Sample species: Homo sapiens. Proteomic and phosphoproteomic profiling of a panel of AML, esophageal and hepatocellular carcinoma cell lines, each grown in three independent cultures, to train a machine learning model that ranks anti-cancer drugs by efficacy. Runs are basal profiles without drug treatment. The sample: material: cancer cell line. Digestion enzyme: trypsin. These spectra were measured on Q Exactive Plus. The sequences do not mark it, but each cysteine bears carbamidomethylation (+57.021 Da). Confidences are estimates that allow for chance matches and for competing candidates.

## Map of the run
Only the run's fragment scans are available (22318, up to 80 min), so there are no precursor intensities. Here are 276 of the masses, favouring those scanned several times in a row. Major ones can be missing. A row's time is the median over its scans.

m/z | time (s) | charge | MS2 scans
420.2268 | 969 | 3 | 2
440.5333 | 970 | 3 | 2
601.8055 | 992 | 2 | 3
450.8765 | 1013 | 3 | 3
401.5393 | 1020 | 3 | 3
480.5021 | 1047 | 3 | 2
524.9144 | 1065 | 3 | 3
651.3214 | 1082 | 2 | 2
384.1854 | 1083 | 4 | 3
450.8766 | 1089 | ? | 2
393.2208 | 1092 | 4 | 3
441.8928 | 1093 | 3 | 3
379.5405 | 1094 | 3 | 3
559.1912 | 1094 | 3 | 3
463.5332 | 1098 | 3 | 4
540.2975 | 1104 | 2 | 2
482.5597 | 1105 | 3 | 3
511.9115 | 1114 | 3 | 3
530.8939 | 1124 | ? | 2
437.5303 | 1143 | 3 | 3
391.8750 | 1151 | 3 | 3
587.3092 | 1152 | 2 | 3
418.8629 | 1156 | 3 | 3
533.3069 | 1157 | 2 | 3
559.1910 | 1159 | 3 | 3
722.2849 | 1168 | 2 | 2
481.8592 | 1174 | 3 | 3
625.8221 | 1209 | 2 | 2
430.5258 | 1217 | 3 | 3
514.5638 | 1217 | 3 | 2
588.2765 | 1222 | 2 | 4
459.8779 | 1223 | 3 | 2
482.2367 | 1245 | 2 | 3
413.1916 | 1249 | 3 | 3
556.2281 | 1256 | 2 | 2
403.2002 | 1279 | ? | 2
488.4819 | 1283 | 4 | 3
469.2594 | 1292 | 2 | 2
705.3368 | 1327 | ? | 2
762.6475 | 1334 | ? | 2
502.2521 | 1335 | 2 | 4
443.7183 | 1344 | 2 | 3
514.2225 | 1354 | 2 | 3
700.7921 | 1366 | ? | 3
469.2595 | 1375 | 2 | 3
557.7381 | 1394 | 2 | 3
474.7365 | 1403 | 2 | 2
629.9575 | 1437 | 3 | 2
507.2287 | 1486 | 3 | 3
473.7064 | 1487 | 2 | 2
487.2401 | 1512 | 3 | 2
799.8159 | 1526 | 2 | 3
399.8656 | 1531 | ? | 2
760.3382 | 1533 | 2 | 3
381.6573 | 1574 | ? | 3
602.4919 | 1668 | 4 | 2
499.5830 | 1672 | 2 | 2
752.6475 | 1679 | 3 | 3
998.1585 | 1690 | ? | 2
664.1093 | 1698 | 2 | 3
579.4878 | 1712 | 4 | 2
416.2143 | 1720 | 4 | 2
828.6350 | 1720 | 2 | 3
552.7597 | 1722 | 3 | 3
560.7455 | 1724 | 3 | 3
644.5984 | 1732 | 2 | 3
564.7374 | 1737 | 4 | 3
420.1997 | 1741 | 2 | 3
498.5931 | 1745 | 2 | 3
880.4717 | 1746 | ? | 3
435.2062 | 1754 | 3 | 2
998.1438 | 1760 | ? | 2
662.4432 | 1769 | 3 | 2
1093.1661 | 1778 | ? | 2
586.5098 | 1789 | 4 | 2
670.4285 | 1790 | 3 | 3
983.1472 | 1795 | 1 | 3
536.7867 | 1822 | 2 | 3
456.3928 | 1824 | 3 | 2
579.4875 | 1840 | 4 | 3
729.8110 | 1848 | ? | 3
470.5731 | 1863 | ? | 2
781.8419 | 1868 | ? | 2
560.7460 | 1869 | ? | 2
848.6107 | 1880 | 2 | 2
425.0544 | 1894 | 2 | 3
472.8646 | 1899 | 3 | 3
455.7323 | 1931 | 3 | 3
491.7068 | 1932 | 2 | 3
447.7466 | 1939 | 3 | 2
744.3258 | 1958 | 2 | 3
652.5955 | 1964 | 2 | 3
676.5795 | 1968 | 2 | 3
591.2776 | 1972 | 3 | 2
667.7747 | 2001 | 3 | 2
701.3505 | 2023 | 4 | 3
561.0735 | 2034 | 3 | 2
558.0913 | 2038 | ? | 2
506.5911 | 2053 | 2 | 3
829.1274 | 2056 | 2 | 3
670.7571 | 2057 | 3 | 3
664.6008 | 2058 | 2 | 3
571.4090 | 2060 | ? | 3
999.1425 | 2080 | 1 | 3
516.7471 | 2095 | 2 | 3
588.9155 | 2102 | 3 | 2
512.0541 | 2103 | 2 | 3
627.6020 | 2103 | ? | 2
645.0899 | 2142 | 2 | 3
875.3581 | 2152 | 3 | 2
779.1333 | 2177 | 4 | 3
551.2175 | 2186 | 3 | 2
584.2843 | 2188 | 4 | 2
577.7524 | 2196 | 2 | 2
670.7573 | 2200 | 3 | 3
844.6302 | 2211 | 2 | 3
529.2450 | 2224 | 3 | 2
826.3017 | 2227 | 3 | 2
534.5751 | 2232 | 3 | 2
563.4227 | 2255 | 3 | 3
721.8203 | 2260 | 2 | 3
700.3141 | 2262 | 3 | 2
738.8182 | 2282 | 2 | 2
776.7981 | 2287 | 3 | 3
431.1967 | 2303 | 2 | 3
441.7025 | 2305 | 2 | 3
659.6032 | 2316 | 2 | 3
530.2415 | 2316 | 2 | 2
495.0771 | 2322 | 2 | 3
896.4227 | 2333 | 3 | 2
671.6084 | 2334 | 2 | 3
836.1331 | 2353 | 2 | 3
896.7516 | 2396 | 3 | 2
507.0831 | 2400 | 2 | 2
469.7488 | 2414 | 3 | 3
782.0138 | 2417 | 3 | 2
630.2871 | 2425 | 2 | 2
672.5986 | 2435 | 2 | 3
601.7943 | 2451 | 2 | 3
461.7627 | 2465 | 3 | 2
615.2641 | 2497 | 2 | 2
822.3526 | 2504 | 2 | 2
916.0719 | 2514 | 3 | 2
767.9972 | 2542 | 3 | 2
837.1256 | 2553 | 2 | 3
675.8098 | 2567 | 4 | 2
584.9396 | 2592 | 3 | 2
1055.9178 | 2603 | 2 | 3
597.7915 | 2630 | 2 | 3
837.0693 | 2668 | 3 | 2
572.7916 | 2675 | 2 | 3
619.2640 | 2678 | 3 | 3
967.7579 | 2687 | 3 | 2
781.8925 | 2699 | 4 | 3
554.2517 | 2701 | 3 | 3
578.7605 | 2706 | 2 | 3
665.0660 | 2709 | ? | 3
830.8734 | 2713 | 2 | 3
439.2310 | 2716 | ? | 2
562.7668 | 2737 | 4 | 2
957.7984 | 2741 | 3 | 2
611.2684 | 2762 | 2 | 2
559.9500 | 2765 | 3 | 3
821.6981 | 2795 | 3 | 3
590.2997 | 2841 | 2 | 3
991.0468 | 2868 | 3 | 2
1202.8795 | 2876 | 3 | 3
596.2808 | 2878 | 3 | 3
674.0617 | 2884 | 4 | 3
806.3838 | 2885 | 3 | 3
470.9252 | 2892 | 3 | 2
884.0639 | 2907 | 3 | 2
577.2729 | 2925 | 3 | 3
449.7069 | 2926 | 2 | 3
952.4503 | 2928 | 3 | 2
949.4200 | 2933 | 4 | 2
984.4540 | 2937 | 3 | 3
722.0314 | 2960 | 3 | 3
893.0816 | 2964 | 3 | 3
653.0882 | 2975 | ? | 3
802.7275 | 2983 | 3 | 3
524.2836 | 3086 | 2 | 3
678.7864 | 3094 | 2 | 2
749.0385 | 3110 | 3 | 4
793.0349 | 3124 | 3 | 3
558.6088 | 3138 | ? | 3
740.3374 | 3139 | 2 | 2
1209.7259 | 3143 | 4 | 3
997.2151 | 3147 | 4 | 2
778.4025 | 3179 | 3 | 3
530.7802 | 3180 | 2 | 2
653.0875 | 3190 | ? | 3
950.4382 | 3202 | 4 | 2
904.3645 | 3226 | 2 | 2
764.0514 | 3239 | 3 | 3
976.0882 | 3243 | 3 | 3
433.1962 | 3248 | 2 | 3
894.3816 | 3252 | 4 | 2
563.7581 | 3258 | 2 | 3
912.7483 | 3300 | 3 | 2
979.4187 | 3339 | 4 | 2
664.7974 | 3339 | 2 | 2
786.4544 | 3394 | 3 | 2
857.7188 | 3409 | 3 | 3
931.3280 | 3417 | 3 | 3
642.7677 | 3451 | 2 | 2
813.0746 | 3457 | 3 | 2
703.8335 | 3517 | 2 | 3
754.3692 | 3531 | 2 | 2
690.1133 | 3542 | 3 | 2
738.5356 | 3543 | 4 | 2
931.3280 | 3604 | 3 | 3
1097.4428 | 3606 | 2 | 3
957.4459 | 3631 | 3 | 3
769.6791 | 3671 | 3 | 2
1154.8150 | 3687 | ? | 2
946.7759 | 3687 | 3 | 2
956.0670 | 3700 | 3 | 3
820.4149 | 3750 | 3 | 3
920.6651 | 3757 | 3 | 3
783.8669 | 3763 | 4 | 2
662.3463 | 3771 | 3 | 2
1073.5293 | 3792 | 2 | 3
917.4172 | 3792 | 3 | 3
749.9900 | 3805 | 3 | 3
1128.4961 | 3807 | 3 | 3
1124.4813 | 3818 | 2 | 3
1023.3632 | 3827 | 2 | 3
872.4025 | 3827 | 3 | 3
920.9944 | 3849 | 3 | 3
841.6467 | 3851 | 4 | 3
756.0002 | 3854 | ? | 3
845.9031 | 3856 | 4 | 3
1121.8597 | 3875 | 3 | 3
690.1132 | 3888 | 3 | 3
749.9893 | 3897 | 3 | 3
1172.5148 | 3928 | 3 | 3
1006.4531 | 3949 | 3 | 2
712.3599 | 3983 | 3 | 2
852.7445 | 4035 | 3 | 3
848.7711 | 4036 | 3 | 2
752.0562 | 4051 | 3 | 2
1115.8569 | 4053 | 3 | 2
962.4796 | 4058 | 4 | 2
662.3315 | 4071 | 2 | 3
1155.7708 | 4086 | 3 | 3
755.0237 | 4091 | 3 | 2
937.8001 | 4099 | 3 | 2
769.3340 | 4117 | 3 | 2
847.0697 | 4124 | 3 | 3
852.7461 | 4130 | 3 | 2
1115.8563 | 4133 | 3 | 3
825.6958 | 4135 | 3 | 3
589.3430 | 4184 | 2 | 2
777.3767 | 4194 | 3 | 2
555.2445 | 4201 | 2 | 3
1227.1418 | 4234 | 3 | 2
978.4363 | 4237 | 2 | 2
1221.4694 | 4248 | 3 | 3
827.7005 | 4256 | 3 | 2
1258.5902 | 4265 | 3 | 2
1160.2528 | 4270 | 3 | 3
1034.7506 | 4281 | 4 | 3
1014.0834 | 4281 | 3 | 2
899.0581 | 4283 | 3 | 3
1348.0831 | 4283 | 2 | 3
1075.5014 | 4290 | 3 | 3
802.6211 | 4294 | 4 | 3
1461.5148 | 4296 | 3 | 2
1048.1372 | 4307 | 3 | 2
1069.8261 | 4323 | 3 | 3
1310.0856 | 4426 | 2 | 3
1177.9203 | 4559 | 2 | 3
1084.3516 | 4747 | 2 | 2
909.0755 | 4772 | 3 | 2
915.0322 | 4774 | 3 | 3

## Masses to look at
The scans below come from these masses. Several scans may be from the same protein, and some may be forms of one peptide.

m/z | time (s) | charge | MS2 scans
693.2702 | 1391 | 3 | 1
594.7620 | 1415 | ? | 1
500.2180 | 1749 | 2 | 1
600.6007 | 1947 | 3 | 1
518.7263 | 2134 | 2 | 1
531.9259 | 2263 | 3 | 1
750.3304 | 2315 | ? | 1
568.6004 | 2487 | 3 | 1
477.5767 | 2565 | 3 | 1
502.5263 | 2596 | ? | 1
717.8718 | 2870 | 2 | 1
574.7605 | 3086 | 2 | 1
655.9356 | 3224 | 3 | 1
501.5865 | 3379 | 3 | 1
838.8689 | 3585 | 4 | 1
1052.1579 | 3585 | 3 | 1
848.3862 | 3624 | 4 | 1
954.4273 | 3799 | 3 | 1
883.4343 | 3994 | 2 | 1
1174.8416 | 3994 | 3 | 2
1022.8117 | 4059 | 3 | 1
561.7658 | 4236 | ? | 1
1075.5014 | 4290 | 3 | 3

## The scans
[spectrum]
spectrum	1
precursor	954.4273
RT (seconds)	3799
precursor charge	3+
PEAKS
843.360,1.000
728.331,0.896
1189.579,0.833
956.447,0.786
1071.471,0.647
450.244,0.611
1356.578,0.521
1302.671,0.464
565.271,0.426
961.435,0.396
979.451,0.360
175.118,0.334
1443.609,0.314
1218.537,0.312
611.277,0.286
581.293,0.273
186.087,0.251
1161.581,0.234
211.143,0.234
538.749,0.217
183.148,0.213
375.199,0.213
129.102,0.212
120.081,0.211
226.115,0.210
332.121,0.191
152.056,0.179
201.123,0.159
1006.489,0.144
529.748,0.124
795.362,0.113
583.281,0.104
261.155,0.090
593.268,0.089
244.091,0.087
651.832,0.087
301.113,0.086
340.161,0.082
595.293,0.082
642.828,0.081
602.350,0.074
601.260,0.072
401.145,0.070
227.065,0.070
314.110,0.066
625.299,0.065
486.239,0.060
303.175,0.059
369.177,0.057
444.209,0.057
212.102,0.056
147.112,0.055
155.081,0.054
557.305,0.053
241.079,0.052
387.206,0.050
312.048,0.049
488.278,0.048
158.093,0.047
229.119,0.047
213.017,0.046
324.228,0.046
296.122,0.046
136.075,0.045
Sequence: GSVTEHPSPSPLLSS(+79.97)SFDLDYDFQR - 45%; or GSVTEHPSPSPLLSSS(+79.97)FDLDYDFQR - 35%; or GSVTEHPSPSPLLS(+79.97)SSFDLDYDFQR - 15%
The peaks do not settle the modification site.
Protein: Heterogeneous nuclear ribonucleoproteins C1/C2 (HNRNPC, P07910)
Peak annotations, assuming the first:
y1	175.12
y2	303.18
y3	450.24
y4	565.27
y5	728.33
y6	843.36
y7	956.45
y8	1071.47
y9	1218.54
b6	611.28
b8	795.36
b10	979.45
b11^2	538.75
b12	1189.58
b12^2	595.29
b13	1302.67
b13^2	651.83
y1-NH3	158.09
y9-NH3^2	601.26
b3-H2O	226.12
b6-H2O	593.27
b10-H2O	961.44
b11-H2O^2	529.75
b13-H2O^2	642.83
a6	583.28
a12	1161.58
internal PL-CO	183.15
internal VT	201.12
internal PL	211.14
internal DL	229.12
internal PLL	324.23
internal PSPS	369.18
imm F	120.08
imm Y	136.08

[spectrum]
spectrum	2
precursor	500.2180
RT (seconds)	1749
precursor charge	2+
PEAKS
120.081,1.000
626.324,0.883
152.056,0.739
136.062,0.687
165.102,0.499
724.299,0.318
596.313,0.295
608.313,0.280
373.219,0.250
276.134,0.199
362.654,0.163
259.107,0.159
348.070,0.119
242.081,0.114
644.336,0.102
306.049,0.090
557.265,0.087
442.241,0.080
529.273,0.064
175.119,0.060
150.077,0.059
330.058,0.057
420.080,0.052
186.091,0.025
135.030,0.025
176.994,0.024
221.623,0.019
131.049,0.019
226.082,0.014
Sequence: FQPSS(+79.97)PTR - 98%
Protein: General transcription factor 3C polypeptide 2 (GTF3C2, Q8WUA4)
Peak annotations:
y1	175.12
y3	373.22
y6	724.30
y6^2	362.65
b2	276.13
y4-H3PO4	442.24
y4-H3PO4^2	221.62
y5-H3PO4	529.27
y6-H3PO4	626.32
b2-NH3	259.11
imm F	120.08

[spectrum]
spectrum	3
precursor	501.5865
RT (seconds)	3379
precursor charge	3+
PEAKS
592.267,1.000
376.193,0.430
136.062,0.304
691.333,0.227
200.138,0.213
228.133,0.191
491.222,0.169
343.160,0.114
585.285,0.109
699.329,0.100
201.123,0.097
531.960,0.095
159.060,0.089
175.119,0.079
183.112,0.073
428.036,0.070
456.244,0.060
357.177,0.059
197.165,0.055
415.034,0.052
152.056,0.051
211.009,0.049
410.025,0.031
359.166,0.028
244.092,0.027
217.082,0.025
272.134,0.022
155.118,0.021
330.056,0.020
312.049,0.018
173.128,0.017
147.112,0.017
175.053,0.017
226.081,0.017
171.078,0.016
Sequence: NLDLENLVTDSNR - 99%
Protein: Coatomer subunit gamma-1 (COPG1, Q9Y678)
Peak annotations:
y1	175.12
y3	376.19
y4	491.22
y5	592.27
y6	691.33
b2	228.13
b3	343.16
b4	456.24
b5	585.29
b6	699.33
y2-NH3	272.13
y3-NH3	359.17
a2	200.14
internal VT-CO	173.13
internal VT-H2O	183.11
internal VT	201.12
internal TD	217.08
internal EN-H2O	226.08
internal EN	244.09
internal LEN	357.18

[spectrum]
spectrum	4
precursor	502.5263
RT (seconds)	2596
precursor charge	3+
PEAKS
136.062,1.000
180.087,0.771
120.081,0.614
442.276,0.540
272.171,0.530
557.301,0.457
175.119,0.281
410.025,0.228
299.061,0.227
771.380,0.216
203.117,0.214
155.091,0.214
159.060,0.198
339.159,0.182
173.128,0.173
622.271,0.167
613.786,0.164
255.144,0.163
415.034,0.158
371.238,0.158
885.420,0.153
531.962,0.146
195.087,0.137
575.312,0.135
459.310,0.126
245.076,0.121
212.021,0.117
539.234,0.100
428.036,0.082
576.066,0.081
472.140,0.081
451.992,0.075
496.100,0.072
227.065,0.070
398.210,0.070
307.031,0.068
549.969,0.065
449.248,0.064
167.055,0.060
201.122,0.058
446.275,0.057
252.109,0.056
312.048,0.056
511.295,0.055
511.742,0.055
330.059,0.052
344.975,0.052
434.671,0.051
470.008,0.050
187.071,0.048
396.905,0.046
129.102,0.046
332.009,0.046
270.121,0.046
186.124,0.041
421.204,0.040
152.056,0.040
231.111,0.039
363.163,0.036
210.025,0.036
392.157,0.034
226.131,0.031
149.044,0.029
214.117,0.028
Sequence: T(+79.97)FGHNT(+79.97)MDAVPR - 99%
Protein: Solute carrier family 12 member 2 (SLC12A2, P55011)
Peak annotations:
y1	175.12
y2	272.17
y3	371.24
y3^2	186.12
y4	442.28
y5	557.30
y2-NH3	255.14
y7-H3PO4	771.38
y8-H3PO4	885.42
y9-H3PO4^2	511.74
y11-H3PO4^2	613.79
b2-H3PO4	231.11
b5-H3PO4	539.23
b5-H3PO4^2	270.12
imm F	120.08

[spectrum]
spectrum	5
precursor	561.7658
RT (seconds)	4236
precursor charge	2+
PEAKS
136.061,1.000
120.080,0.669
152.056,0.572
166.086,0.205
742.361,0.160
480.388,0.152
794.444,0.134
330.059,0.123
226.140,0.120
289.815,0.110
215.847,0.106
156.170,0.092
Sequence: not identified

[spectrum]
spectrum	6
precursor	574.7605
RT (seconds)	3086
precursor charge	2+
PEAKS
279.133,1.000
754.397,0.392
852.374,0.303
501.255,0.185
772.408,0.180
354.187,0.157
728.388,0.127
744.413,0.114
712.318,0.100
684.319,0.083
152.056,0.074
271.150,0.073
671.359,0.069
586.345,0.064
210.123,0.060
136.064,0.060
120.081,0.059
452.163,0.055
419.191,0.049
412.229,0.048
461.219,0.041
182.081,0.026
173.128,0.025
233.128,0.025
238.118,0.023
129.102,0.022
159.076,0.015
Sequence: RNT(+79.97)FIGTPY - 99%
Protein: TRAF2 and NCK-interacting protein kinase (TNIK, Q9UKE5) (or a close relative)
Peak annotations:
y1	182.08
y2	279.13
b2	271.15
b3	452.16
b5	712.32
y4-H2O	419.19
b3-H3PO4	354.19
b4-H3PO4	501.26
b6-H3PO4	671.36
b7-H3PO4	772.41
b7-H2O	852.37
a5	684.32
internal GT	159.08
imm F	120.08

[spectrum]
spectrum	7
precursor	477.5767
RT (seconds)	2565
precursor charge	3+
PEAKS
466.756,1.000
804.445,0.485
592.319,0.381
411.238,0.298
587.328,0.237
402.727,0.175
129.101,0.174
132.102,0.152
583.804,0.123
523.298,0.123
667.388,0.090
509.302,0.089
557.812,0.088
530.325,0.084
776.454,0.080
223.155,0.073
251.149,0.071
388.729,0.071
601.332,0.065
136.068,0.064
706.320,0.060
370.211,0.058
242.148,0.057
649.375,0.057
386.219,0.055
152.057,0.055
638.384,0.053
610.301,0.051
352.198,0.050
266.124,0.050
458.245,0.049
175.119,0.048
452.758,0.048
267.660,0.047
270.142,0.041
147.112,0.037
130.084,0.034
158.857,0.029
Sequence: GGVRPVTHQLS(+79.97)SL - 80%; or GGVRPVTHQLSS(+79.97)L - 20%
The peaks do not settle the modification site.
Protein: GEM-interacting protein (GMIP, Q9P107)
Peak annotations, assuming the first:
y1	132.10
b7	667.39
b8	804.45
b8^2	402.73
b9^2	466.76
b10^2	523.30
b7-H2O	649.38
b9-NH3^2	458.25
b11-H3PO4^2	557.81
a8	776.45
internal QL	242.15
internal HQ	266.12

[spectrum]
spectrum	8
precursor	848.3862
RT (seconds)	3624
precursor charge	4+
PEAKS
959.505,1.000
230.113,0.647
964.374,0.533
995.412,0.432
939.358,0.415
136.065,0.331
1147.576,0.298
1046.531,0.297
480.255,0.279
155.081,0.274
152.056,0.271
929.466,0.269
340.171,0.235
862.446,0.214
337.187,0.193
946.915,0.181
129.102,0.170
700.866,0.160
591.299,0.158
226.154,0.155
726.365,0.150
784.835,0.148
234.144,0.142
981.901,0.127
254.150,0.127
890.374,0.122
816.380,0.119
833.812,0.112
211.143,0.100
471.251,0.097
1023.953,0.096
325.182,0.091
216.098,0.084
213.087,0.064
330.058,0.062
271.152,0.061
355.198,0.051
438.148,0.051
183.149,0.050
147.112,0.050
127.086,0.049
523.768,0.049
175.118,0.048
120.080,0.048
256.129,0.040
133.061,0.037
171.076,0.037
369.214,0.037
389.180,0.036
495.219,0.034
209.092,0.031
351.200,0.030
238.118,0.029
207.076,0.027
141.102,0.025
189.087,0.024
Sequence: RNS(+79.97)PM(+15.99)AQT(+79.97)PPCHLPNIPGVTSPGTLIEDSK - 90%
Protein: Eukaryotic translation initiation factor 4E-binding protein 2 (EIF4EBP2, Q13542)
Peak annotations:
y1	147.11
y2	234.14
y5	591.30
y8	862.45
y9	959.51
y9^2	480.26
y10	1046.53
y10^2	523.77
y11	1147.58
y14^2	700.87
b2	271.15
b3	438.15
b13^2	833.81
b15^2	939.36
y1-H2O	129.10
y9-H2O^2	471.25
b3-H3PO4	340.17
b8-H3PO4	964.37
b13-H3PO4^2	784.84
b15-H3PO4^2	890.37
b16-H3PO4^2	946.92
b18-H3PO4^2	1023.95
internal PG-CO	127.09
internal PG	155.08
internal TS-H2O	171.08
internal LP-CO	183.15
internal TS	189.09
internal LP	211.14
internal PGT-H2O	238.12
internal PGV	254.15
internal PGT	256.13
internal PGVT	355.20
internal PGTL	369.21

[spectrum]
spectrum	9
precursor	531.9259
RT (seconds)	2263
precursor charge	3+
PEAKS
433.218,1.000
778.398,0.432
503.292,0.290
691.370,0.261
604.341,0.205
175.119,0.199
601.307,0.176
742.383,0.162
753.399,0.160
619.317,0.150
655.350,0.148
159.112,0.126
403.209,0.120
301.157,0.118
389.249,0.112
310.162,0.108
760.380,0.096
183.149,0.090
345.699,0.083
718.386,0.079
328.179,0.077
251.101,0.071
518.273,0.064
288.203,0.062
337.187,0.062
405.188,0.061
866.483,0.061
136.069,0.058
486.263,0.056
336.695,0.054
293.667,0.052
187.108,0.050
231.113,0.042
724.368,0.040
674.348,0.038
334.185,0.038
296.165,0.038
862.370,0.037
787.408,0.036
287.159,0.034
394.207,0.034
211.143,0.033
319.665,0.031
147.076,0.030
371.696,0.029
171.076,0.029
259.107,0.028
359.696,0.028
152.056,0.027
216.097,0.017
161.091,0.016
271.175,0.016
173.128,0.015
Sequence: S(+79.97)PTHLTVSSTNTLR - 85%; or SPT(+79.97)HLTVSSTNTLR - 15%
The peaks do not settle the modification site.
Protein: Probable JmjC domain-containing histone demethylation protein 2C (JMJD1C, Q15652)
Peak annotations, assuming the first:
y1	175.12
y2	288.20
y3	389.25
y4	503.29
y5	604.34
y6	691.37
y7	778.40
y2-NH3	271.18
y4-NH3	486.26
y5-H2O^2	293.67
y6-NH3	674.35
y6-H2O^2	337.19
b4-H3PO4	405.19
b5-H3PO4	518.27
b6-H3PO4	619.32
b6-H3PO4^2	310.16
b7-H3PO4	718.39
b7-H3PO4^2	359.70
b8-H3PO4^2	403.21
internal VS-CO	159.11
internal VS	187.11
internal TN	216.10

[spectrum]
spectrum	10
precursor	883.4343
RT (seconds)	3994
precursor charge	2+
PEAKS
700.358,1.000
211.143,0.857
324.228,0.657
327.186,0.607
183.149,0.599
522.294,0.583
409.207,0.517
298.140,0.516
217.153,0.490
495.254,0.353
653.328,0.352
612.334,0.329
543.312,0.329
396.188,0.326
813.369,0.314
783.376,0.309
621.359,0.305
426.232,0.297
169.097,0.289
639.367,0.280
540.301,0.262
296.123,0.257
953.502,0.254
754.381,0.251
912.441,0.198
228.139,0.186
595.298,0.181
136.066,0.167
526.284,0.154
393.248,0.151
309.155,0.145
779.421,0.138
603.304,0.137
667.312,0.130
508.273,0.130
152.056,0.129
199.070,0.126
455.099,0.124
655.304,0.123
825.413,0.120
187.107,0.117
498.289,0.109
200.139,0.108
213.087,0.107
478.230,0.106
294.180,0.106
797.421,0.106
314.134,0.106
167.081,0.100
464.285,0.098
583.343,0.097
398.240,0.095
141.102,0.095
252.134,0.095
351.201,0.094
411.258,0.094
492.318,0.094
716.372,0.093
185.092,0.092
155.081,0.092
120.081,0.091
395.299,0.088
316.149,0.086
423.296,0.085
Sequence: VSEPLLSATSAS(+79.97)PTQVV - 80%
Protein: Myocardin-related transcription factor A (MRTFA, Q969V6), if the peptide is right
Peak annotations:
y2	217.15
y5	543.31
b2	187.11
b3	316.15
b5	526.28
b6	639.37
y6-H3PO4	612.33
b2-H2O	169.10
b3-H2O	298.14
b5-H2O	508.27
b6-H2O	621.36
b8-H2O	779.42
a5	498.29
internal SEP-H2O	296.12
internal SEP	314.13
internal PLL	324.23
internal PLLS	411.26
internal PTQV	426.23
internal PLLSAT	583.34

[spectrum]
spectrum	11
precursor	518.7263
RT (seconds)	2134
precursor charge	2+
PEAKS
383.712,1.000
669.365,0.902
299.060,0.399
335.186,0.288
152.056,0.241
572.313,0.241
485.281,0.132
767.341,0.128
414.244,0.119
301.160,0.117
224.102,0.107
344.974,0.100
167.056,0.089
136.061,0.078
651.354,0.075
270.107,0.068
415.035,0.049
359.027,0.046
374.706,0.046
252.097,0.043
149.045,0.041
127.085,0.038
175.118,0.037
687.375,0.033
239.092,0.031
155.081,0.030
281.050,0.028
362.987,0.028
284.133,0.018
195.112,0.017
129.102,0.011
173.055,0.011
Sequence: DGPPSALGS(+79.97)R - 98%
Protein: RAS protein activator like-3 (RASAL3, Q86YV0)
Peak annotations:
y1	175.12
y7	767.34
b2	173.06
b3	270.11
y3-H3PO4	301.16
y4-H3PO4	414.24
y5-H3PO4	485.28
y6-H3PO4	572.31
y7-H3PO4	669.37
y7-H3PO4^2	335.19
y8-H3PO4^2	383.71
b3-H2O	252.10
internal GP-CO	127.09
internal GP	155.08
internal PP	195.11

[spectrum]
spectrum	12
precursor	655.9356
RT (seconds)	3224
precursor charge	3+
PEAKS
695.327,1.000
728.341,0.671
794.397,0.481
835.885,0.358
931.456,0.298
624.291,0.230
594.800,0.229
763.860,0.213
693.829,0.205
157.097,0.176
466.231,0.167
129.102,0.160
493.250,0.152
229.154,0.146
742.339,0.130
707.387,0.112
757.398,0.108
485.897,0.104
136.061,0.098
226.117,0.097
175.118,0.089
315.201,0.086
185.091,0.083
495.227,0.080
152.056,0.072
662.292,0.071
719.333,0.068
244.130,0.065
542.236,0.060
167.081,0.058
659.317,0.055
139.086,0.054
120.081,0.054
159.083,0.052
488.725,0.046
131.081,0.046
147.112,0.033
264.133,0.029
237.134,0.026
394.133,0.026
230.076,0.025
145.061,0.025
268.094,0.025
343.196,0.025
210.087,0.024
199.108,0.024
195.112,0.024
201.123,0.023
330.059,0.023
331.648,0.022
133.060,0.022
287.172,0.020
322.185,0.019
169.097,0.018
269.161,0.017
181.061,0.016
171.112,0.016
Sequence: VGSAS(+79.97)S(+79.97)EGSIHVAMGNFR - 70%; or VGS(+79.97)ASS(+79.97)EGSIHVAMGNFR - 25%
The peaks do not settle the modification site.
Protein: RAS protein activator like-3 (RASAL3, Q86YV0)
Peak annotations, assuming the first:
y1	175.12
y2	322.19
y4	493.25
y5	624.29
y6	695.33
y7	794.40
y8	931.46
y8^2	466.23
y11^2	594.80
y12^2	659.32
b2	157.10
b3	244.13
y13-H3PO4^2	693.83
b2-H2O	139.09
b3-H2O	226.12
a2	129.10
internal GS	145.06
internal VA	171.11
internal SI	201.12
internal HV	237.13
imm F	120.08

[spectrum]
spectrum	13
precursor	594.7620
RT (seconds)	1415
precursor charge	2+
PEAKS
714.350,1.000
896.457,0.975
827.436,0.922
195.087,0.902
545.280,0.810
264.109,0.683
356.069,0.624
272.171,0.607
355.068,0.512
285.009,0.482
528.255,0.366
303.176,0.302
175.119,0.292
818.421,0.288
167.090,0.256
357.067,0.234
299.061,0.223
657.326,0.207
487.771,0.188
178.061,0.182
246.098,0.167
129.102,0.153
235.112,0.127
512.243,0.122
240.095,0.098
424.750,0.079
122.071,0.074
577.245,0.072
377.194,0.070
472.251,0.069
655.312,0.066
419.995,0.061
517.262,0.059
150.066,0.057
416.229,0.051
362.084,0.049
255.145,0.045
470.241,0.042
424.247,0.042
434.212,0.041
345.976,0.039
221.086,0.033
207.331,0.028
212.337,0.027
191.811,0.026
Sequence: GHS(+79.97)IGGAPEQR - 99%
Protein: Protein Atg16l2 (ATG16L2, Q8NAA4)
Peak annotations:
y1	175.12
y2	303.18
y6	657.33
y7	714.35
y8	827.44
b2	195.09
b3	362.08
y4-NH3	512.24
y9-H3PO4	896.46
y10-H3PO4^2	517.26
b3-H3PO4	264.11
b4-H3PO4	377.19
b5-H3PO4	434.21
a2	167.09

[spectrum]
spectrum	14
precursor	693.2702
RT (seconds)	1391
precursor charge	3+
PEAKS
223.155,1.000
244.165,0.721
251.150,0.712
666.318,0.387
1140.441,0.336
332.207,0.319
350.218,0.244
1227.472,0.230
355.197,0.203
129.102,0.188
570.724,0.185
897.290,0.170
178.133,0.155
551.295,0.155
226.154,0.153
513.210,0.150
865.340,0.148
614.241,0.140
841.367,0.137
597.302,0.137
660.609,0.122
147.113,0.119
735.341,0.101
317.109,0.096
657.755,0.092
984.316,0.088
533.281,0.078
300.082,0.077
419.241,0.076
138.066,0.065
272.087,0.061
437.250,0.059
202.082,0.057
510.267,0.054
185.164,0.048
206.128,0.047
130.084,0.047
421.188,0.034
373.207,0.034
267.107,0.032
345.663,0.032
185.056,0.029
Sequence: HIVSNDSSDS(+79.97)DDESHEPK - 95%
Protein: Cytosolic phospholipase A2 (PLA2G4A, P47712)
Peak annotations:
y1	147.11
y2	244.17
y3	373.21
y4	510.27
y5	597.30
y7	841.37
y7^2	421.19
b2	251.15
b3	350.22
b4	437.25
b5	551.30
b6	666.32
y1-H2O	129.10
y1-NH3	130.08
y2-H2O	226.15
y3-H2O	355.20
y9-H3PO4^2	513.21
y10-H3PO4	1140.44
y10-H3PO4^2	570.72
y11-H3PO4	1227.47
y11-H3PO4^2	614.24
y12-H3PO4^2	657.76
y16-H3PO4^2	865.34
b3-H2O	332.21
b4-H2O	419.24
b5-H2O	533.28
b7-H2O	735.34
a2	223.16
p-H3PO4^3	660.61
internal SN	202.08
internal HE	267.11
internal SND	317.11

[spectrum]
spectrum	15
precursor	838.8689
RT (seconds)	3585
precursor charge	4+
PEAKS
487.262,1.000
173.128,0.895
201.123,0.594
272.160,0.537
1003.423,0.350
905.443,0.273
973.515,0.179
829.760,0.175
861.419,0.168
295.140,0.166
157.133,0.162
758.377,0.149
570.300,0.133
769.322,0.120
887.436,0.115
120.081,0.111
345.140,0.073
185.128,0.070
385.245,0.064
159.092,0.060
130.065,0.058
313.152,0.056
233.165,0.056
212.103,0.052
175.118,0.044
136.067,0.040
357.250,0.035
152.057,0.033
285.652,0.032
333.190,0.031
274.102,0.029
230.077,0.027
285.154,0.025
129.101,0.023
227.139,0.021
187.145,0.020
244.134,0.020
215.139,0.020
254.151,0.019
Sequence: TVAISDAAQLPHDYCTT(+79.97)PGGTLFSTT(+79.97)PGGTR - 45%; or TVAIS(+79.97)DAAQLPHDYCTTPGGTLFSTT(+79.97)PGGTR - 20%; or TVAISDAAQLPHDYCT(+79.97)TPGGTLFSTT(+79.97)PGGTR - 10%; or TVAISDAAQLPHDY(+79.97)CTTPGGTLFSTT(+79.97)PGGTR - 10%
The peaks do not settle the modification site.
Protein: Eukaryotic translation initiation factor 4E-binding protein 2 (EIF4EBP2, Q13542)
Peak annotations, assuming the first:
y1	175.12
y3	333.19
y5	487.26
y5^2	244.13
y7	769.32
y9	1003.42
b2	201.12
b3	272.16
b4	385.25
y6-H3PO4	570.30
y6-H3PO4^2	285.65
y8-H3PO4	758.38
y9-H3PO4	905.44
b3-H2O	254.15
a2	173.13
a4	357.25
internal AI-CO	157.13
internal AI	185.13
internal TL-CO	187.15
internal PGG	212.10
internal TL	215.14
internal SDA	274.10
internal PGGT	313.15
internal SDAA	345.14
imm F	120.08

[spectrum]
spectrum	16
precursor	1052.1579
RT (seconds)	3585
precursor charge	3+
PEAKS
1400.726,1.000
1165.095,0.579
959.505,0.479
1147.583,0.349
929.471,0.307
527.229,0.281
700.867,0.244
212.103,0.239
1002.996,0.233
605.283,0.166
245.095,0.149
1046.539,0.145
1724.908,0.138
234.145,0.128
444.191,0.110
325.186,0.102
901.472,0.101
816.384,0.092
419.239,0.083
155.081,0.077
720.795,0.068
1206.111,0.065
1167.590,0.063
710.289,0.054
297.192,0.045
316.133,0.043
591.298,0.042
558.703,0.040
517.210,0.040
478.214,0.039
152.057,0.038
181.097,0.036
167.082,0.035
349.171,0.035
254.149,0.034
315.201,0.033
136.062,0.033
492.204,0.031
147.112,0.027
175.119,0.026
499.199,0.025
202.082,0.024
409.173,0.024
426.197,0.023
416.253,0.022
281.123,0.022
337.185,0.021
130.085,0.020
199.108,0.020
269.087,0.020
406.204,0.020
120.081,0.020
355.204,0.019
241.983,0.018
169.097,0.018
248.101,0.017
Against scan 8, this peptide measures about 236.06 Da lighter. Shared peaks include that scan's y1, y2, y5, y9, y10, y11 and y14^2. Moved by the same mass: that scan's b3 to 202.08 (b2 here).
Sequence: NSPM(+15.99)AQT(+79.97)PPCHLPNIPGVTSPGTLIEDSK - 85%; or NS(+79.97)PM(+15.99)AQTPPCHLPNIPGVTSPGTLIEDSK - 5%
The peaks do not settle the modification site.
Protein: Eukaryotic translation initiation factor 4E-binding protein 2 (EIF4EBP2, Q13542)
Peak annotations, assuming the first:
y1	147.11
y2	234.15
y3	349.17
y4	478.21
y5	591.30
y9	959.51
y10	1046.54
y11	1147.58
y14	1400.73
y14^2	700.87
y17	1724.91
y22^2	1165.10
b2	202.08
b5	517.21
y1-NH3	130.09
b3-H2O	281.12
b5-H2O	499.20
internal PG	155.08
internal PN	212.10
internal PM(+15.99)	245.10
internal PGV	254.15
internal PM(+15.99)A	316.13
internal LPN	325.19
internal PM(+15.99)AQ	444.19
internal PPCH	492.20
internal PPCHL	605.28

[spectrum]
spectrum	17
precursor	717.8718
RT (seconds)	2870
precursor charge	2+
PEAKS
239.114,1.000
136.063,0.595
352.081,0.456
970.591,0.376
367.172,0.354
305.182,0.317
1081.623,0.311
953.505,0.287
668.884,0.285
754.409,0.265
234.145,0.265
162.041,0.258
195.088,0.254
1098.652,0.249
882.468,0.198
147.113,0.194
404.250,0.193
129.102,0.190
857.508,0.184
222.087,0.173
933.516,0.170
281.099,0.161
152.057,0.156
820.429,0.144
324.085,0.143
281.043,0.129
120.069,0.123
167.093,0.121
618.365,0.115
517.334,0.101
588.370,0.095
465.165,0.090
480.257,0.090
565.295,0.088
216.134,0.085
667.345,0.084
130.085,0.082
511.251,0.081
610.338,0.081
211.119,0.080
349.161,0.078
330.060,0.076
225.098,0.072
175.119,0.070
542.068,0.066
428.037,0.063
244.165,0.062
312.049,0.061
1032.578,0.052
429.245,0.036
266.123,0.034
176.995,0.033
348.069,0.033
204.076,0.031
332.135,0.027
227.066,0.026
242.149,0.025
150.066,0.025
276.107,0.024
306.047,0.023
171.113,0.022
Sequence: THQLS(+79.97)SLALVASK - 70%; or THQLSS(+79.97)LALVASK - 30%
The peaks do not settle the modification site.
Protein: GEM-interacting protein (GMIP, Q9P107)
Peak annotations, assuming the first:
y1	147.11
y2	234.15
y3	305.18
y4	404.25
y5	517.33
y6	588.37
y12^2	667.35
b2	239.11
b3	367.17
b4	480.26
y1-H2O	129.10
y1-NH3	130.09
y2-H2O	216.13
y9-H3PO4	857.51
y10-H3PO4	970.59
y11-H3PO4	1098.65
b3-H2O	349.16
b8-H3PO4	820.43
b9-H3PO4	933.52
b10-H3PO4	1032.58
a2	211.12
p-H3PO4^2	668.88
internal VA	171.11
internal QL	242.15
internal HQ	266.12

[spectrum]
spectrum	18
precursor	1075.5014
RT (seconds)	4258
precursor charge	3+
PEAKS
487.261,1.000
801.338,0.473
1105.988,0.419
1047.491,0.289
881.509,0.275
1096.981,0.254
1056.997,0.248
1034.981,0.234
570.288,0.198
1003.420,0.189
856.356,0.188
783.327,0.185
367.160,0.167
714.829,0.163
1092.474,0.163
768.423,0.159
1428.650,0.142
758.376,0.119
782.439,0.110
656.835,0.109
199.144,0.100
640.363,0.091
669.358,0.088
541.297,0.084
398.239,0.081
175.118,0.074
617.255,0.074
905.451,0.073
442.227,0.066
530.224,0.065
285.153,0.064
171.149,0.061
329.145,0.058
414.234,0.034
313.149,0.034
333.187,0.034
Sequence: unassigned

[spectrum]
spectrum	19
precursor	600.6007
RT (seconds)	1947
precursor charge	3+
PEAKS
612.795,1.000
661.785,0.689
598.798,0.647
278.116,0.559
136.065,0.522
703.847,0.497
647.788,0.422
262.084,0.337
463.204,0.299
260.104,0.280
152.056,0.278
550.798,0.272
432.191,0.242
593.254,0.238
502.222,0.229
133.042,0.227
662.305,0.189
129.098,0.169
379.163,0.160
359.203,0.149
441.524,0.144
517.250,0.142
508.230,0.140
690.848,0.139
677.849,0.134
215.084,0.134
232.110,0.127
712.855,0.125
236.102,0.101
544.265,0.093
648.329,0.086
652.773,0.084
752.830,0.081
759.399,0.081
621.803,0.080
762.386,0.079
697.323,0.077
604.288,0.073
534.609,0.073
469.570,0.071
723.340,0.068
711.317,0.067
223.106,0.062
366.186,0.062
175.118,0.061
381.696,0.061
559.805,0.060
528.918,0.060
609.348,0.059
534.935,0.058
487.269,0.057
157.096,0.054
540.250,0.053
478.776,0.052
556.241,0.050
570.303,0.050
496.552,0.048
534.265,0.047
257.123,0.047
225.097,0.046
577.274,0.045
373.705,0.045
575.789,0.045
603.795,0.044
Sequence: AGQHS(+79.97)PLREEHVTCV - 90%
Protein: Sentrin-specific protease 3 (SENP3, Q9H4L4)
Peak annotations:
y2	278.12
y3	379.16
b3	257.12
b10^2	593.25
b11^2	661.79
b12^2	711.32
y2-H2O	260.10
b5-H3PO4	463.20
b10-H3PO4^2	544.27
b11-H3PO4^2	612.80
b11-H2O^2	652.77
b13-H3PO4^2	712.86
b13-H2O^2	752.83
internal PLREEH	762.39
imm C(cam)	133.04

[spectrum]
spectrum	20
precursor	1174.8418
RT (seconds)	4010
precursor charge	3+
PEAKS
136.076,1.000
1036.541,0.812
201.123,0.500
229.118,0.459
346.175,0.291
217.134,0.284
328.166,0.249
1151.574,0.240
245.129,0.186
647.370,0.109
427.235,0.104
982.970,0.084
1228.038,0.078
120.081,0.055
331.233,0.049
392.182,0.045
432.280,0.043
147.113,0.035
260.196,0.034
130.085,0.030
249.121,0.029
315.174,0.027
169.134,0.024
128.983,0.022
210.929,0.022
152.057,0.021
Sequence: DLYPFT(+79.97)VNT(+79.97)SNQGSRDDLSTN(+0.98)GGFQSQTAIK - 85%
Protein: Dedicator of cytokinesis protein 10 (DOCK10, Q96BY6)
Peak annotations:
y1	147.11
y2	260.20
y3	331.23
y4	432.28
y6	647.37
y10	1036.54
y11	1151.57
b2	229.12
b3	392.18
y1-NH3	130.09
y19-H2O^2	982.97
a2	201.12
internal PF-CO	217.13
internal PF	245.13
imm F	120.08
imm Y	136.08

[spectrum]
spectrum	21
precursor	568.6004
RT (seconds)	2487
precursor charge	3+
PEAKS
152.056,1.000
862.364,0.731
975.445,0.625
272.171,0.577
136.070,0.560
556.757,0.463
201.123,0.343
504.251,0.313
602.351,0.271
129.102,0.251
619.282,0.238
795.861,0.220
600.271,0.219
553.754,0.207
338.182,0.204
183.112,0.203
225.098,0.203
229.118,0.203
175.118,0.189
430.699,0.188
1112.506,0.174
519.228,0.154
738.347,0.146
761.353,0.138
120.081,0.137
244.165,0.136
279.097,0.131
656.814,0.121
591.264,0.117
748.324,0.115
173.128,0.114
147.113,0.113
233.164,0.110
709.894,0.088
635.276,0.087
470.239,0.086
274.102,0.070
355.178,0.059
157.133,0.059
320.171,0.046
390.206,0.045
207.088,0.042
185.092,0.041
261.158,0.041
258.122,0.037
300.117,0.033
Sequence: IDYLSHLNEDNNTR - 90%
Protein: Cleavage stimulation factor subunit 3 (CSTF3, Q12996)
Peak annotations:
y1	175.12
y3	390.21
y4	504.25
y5	619.28
y6	748.32
y7	862.36
y8	975.45
y9	1112.51
y9^2	556.76
y10^2	600.27
y11^2	656.81
y12^2	738.35
y13^2	795.86
b2	229.12
y10-H2O^2	591.26
a2	201.12
internal SH-H2O	207.09
internal SH	225.10
internal DY	279.10
internal LSH-H2O	320.17
internal LSH	338.18

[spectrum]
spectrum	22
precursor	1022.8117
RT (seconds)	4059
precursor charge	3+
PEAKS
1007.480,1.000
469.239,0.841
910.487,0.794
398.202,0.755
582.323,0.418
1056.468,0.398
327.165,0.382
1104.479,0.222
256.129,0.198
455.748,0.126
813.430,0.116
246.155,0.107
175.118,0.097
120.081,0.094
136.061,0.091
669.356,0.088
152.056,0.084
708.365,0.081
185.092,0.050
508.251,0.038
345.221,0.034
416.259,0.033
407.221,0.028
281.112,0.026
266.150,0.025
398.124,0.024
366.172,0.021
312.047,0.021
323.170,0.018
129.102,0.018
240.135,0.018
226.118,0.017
Sequence: (+42.01)-AAAAAALSGAGTPPAGGGAGGGGAGGGGS(+79.97)PPGGWAVAR - 90%
Protein: Forkhead box protein K2 (FOXK2, Q01167)
Peak annotations:
y1	175.12
y2	246.16
y3	345.22
y4	416.26
y8	813.43
y8^2	407.22
y9	910.49
y9^2	455.75
y26^2	1056.47
b2	185.09
b3	256.13
b4	327.17
b5	398.20
b6	469.24
b7	582.32
b8	669.36
y26-H3PO4^2	1007.48
b9-H2O	708.37
internal PAG	226.12
internal PPA	266.15
internal PPAG	323.17

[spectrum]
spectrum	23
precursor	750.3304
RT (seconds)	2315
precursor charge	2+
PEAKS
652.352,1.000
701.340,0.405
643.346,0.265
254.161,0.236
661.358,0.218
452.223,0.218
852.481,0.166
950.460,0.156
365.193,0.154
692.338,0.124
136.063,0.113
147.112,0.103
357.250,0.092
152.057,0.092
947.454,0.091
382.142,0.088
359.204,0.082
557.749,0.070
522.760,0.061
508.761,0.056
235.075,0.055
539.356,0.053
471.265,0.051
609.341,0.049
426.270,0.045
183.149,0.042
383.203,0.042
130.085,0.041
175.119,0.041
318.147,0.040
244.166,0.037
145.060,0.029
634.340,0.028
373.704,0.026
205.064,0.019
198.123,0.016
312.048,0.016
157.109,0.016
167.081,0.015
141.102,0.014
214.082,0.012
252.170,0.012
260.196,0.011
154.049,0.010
Sequence: RPES(+79.97)PSEIS(+79.97)PIK - 98%
Protein: Wings apart-like protein homolog (WAPL, Q7Z5K2)
Peak annotations:
y1	147.11
y2	260.20
y3	357.25
y8	950.46
b2	254.16
b3	383.20
y1-NH3	130.09
y4-H3PO4	426.27
y5-H3PO4	539.36
y8-H3PO4	852.48
b3-H2O	365.19
b4-H3PO4	452.22
p-H3PO4^2	701.34

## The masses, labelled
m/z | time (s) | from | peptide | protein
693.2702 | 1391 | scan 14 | HIVSNDSSDS(+79.97)DDESHEPK | PLA2G4A
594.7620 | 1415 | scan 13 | GHS(+79.97)IGGAPEQR | ATG16L2
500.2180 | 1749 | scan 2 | FQPSS(+79.97)PTR | GTF3C2
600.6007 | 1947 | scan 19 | AGQHS(+79.97)PLREEHVTCV | SENP3
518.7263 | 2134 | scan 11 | DGPPSALGS(+79.97)R | RASAL3
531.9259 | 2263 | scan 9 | S(+79.97)PTHLTVSSTNTLR (site uncertain) | JMJD1C
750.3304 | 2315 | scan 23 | RPES(+79.97)PSEIS(+79.97)PIK | WAPL
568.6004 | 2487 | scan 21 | IDYLSHLNEDNNTR | CSTF3
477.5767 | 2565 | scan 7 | GGVRPVTHQLS(+79.97)SL (site uncertain) | GMIP
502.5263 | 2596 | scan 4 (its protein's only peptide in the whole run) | T(+79.97)FGHNT(+79.97)MDAVPR | SLC12A2 (rests on one peptide)
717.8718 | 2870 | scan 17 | THQLS(+79.97)SLALVASK (site uncertain) | GMIP
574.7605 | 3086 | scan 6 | RNT(+79.97)FIGTPY | TNIK (or a close relative)
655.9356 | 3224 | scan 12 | VGSAS(+79.97)S(+79.97)EGSIHVAMGNFR (site uncertain) | RASAL3
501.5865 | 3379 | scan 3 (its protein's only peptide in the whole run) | NLDLENLVTDSNR | COPG1 (rests on one peptide)
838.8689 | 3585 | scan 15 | TVAISDAAQLPHDYCTT(+79.97)PGGTLFSTT(+79.97)PGGTR (site uncertain) | EIF4EBP2
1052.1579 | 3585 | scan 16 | NSPM(+15.99)AQT(+79.97)PPCHLPNIPGVTSPGTLIEDSK (site uncertain) | EIF4EBP2
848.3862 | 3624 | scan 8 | RNS(+79.97)PM(+15.99)AQT(+79.97)PPCHLPNIPGVTSPGTLIEDSK | EIF4EBP2
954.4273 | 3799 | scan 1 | GSVTEHPSPSPLLSS(+79.97)SFDLDYDFQR (site uncertain) | HNRNPC
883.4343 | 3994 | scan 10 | VSEPLLSATSAS(+79.97)PTQVV (uncertain) | MRTFA, if the peptide is right
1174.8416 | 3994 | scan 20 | DLYPFT(+79.97)VNT(+79.97)SNQGSRDDLSTN(+0.98)GGFQSQTAIK | DOCK10
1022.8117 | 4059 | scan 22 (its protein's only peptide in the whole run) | (+42.01)-AAAAAALSGAGTPPAGGGAGGGGAGGGGS(+79.97)PPGGWAVAR | FOXK2 (rests on one peptide)
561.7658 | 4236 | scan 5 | unlabelled | -
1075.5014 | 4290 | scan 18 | unlabelled | -

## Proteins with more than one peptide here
- Scans 7 and 17: 2 peptides of GEM-interacting protein (GMIP, Q9P107). These scans cover residues 875-893 of its 970 residues.
- Scans 8, 15 and 16: 3 peptides of Eukaryotic translation initiation factor 4E-binding protein 2 (EIF4EBP2, Q13542). These scans cover residues 21-51 and 63-92 of its 120 residues.
- Scans 11 and 12: 2 peptides of RAS protein activator like-3 (RASAL3, Q86YV0). These scans cover residues 162-179 and 220-229 of its 1011 residues.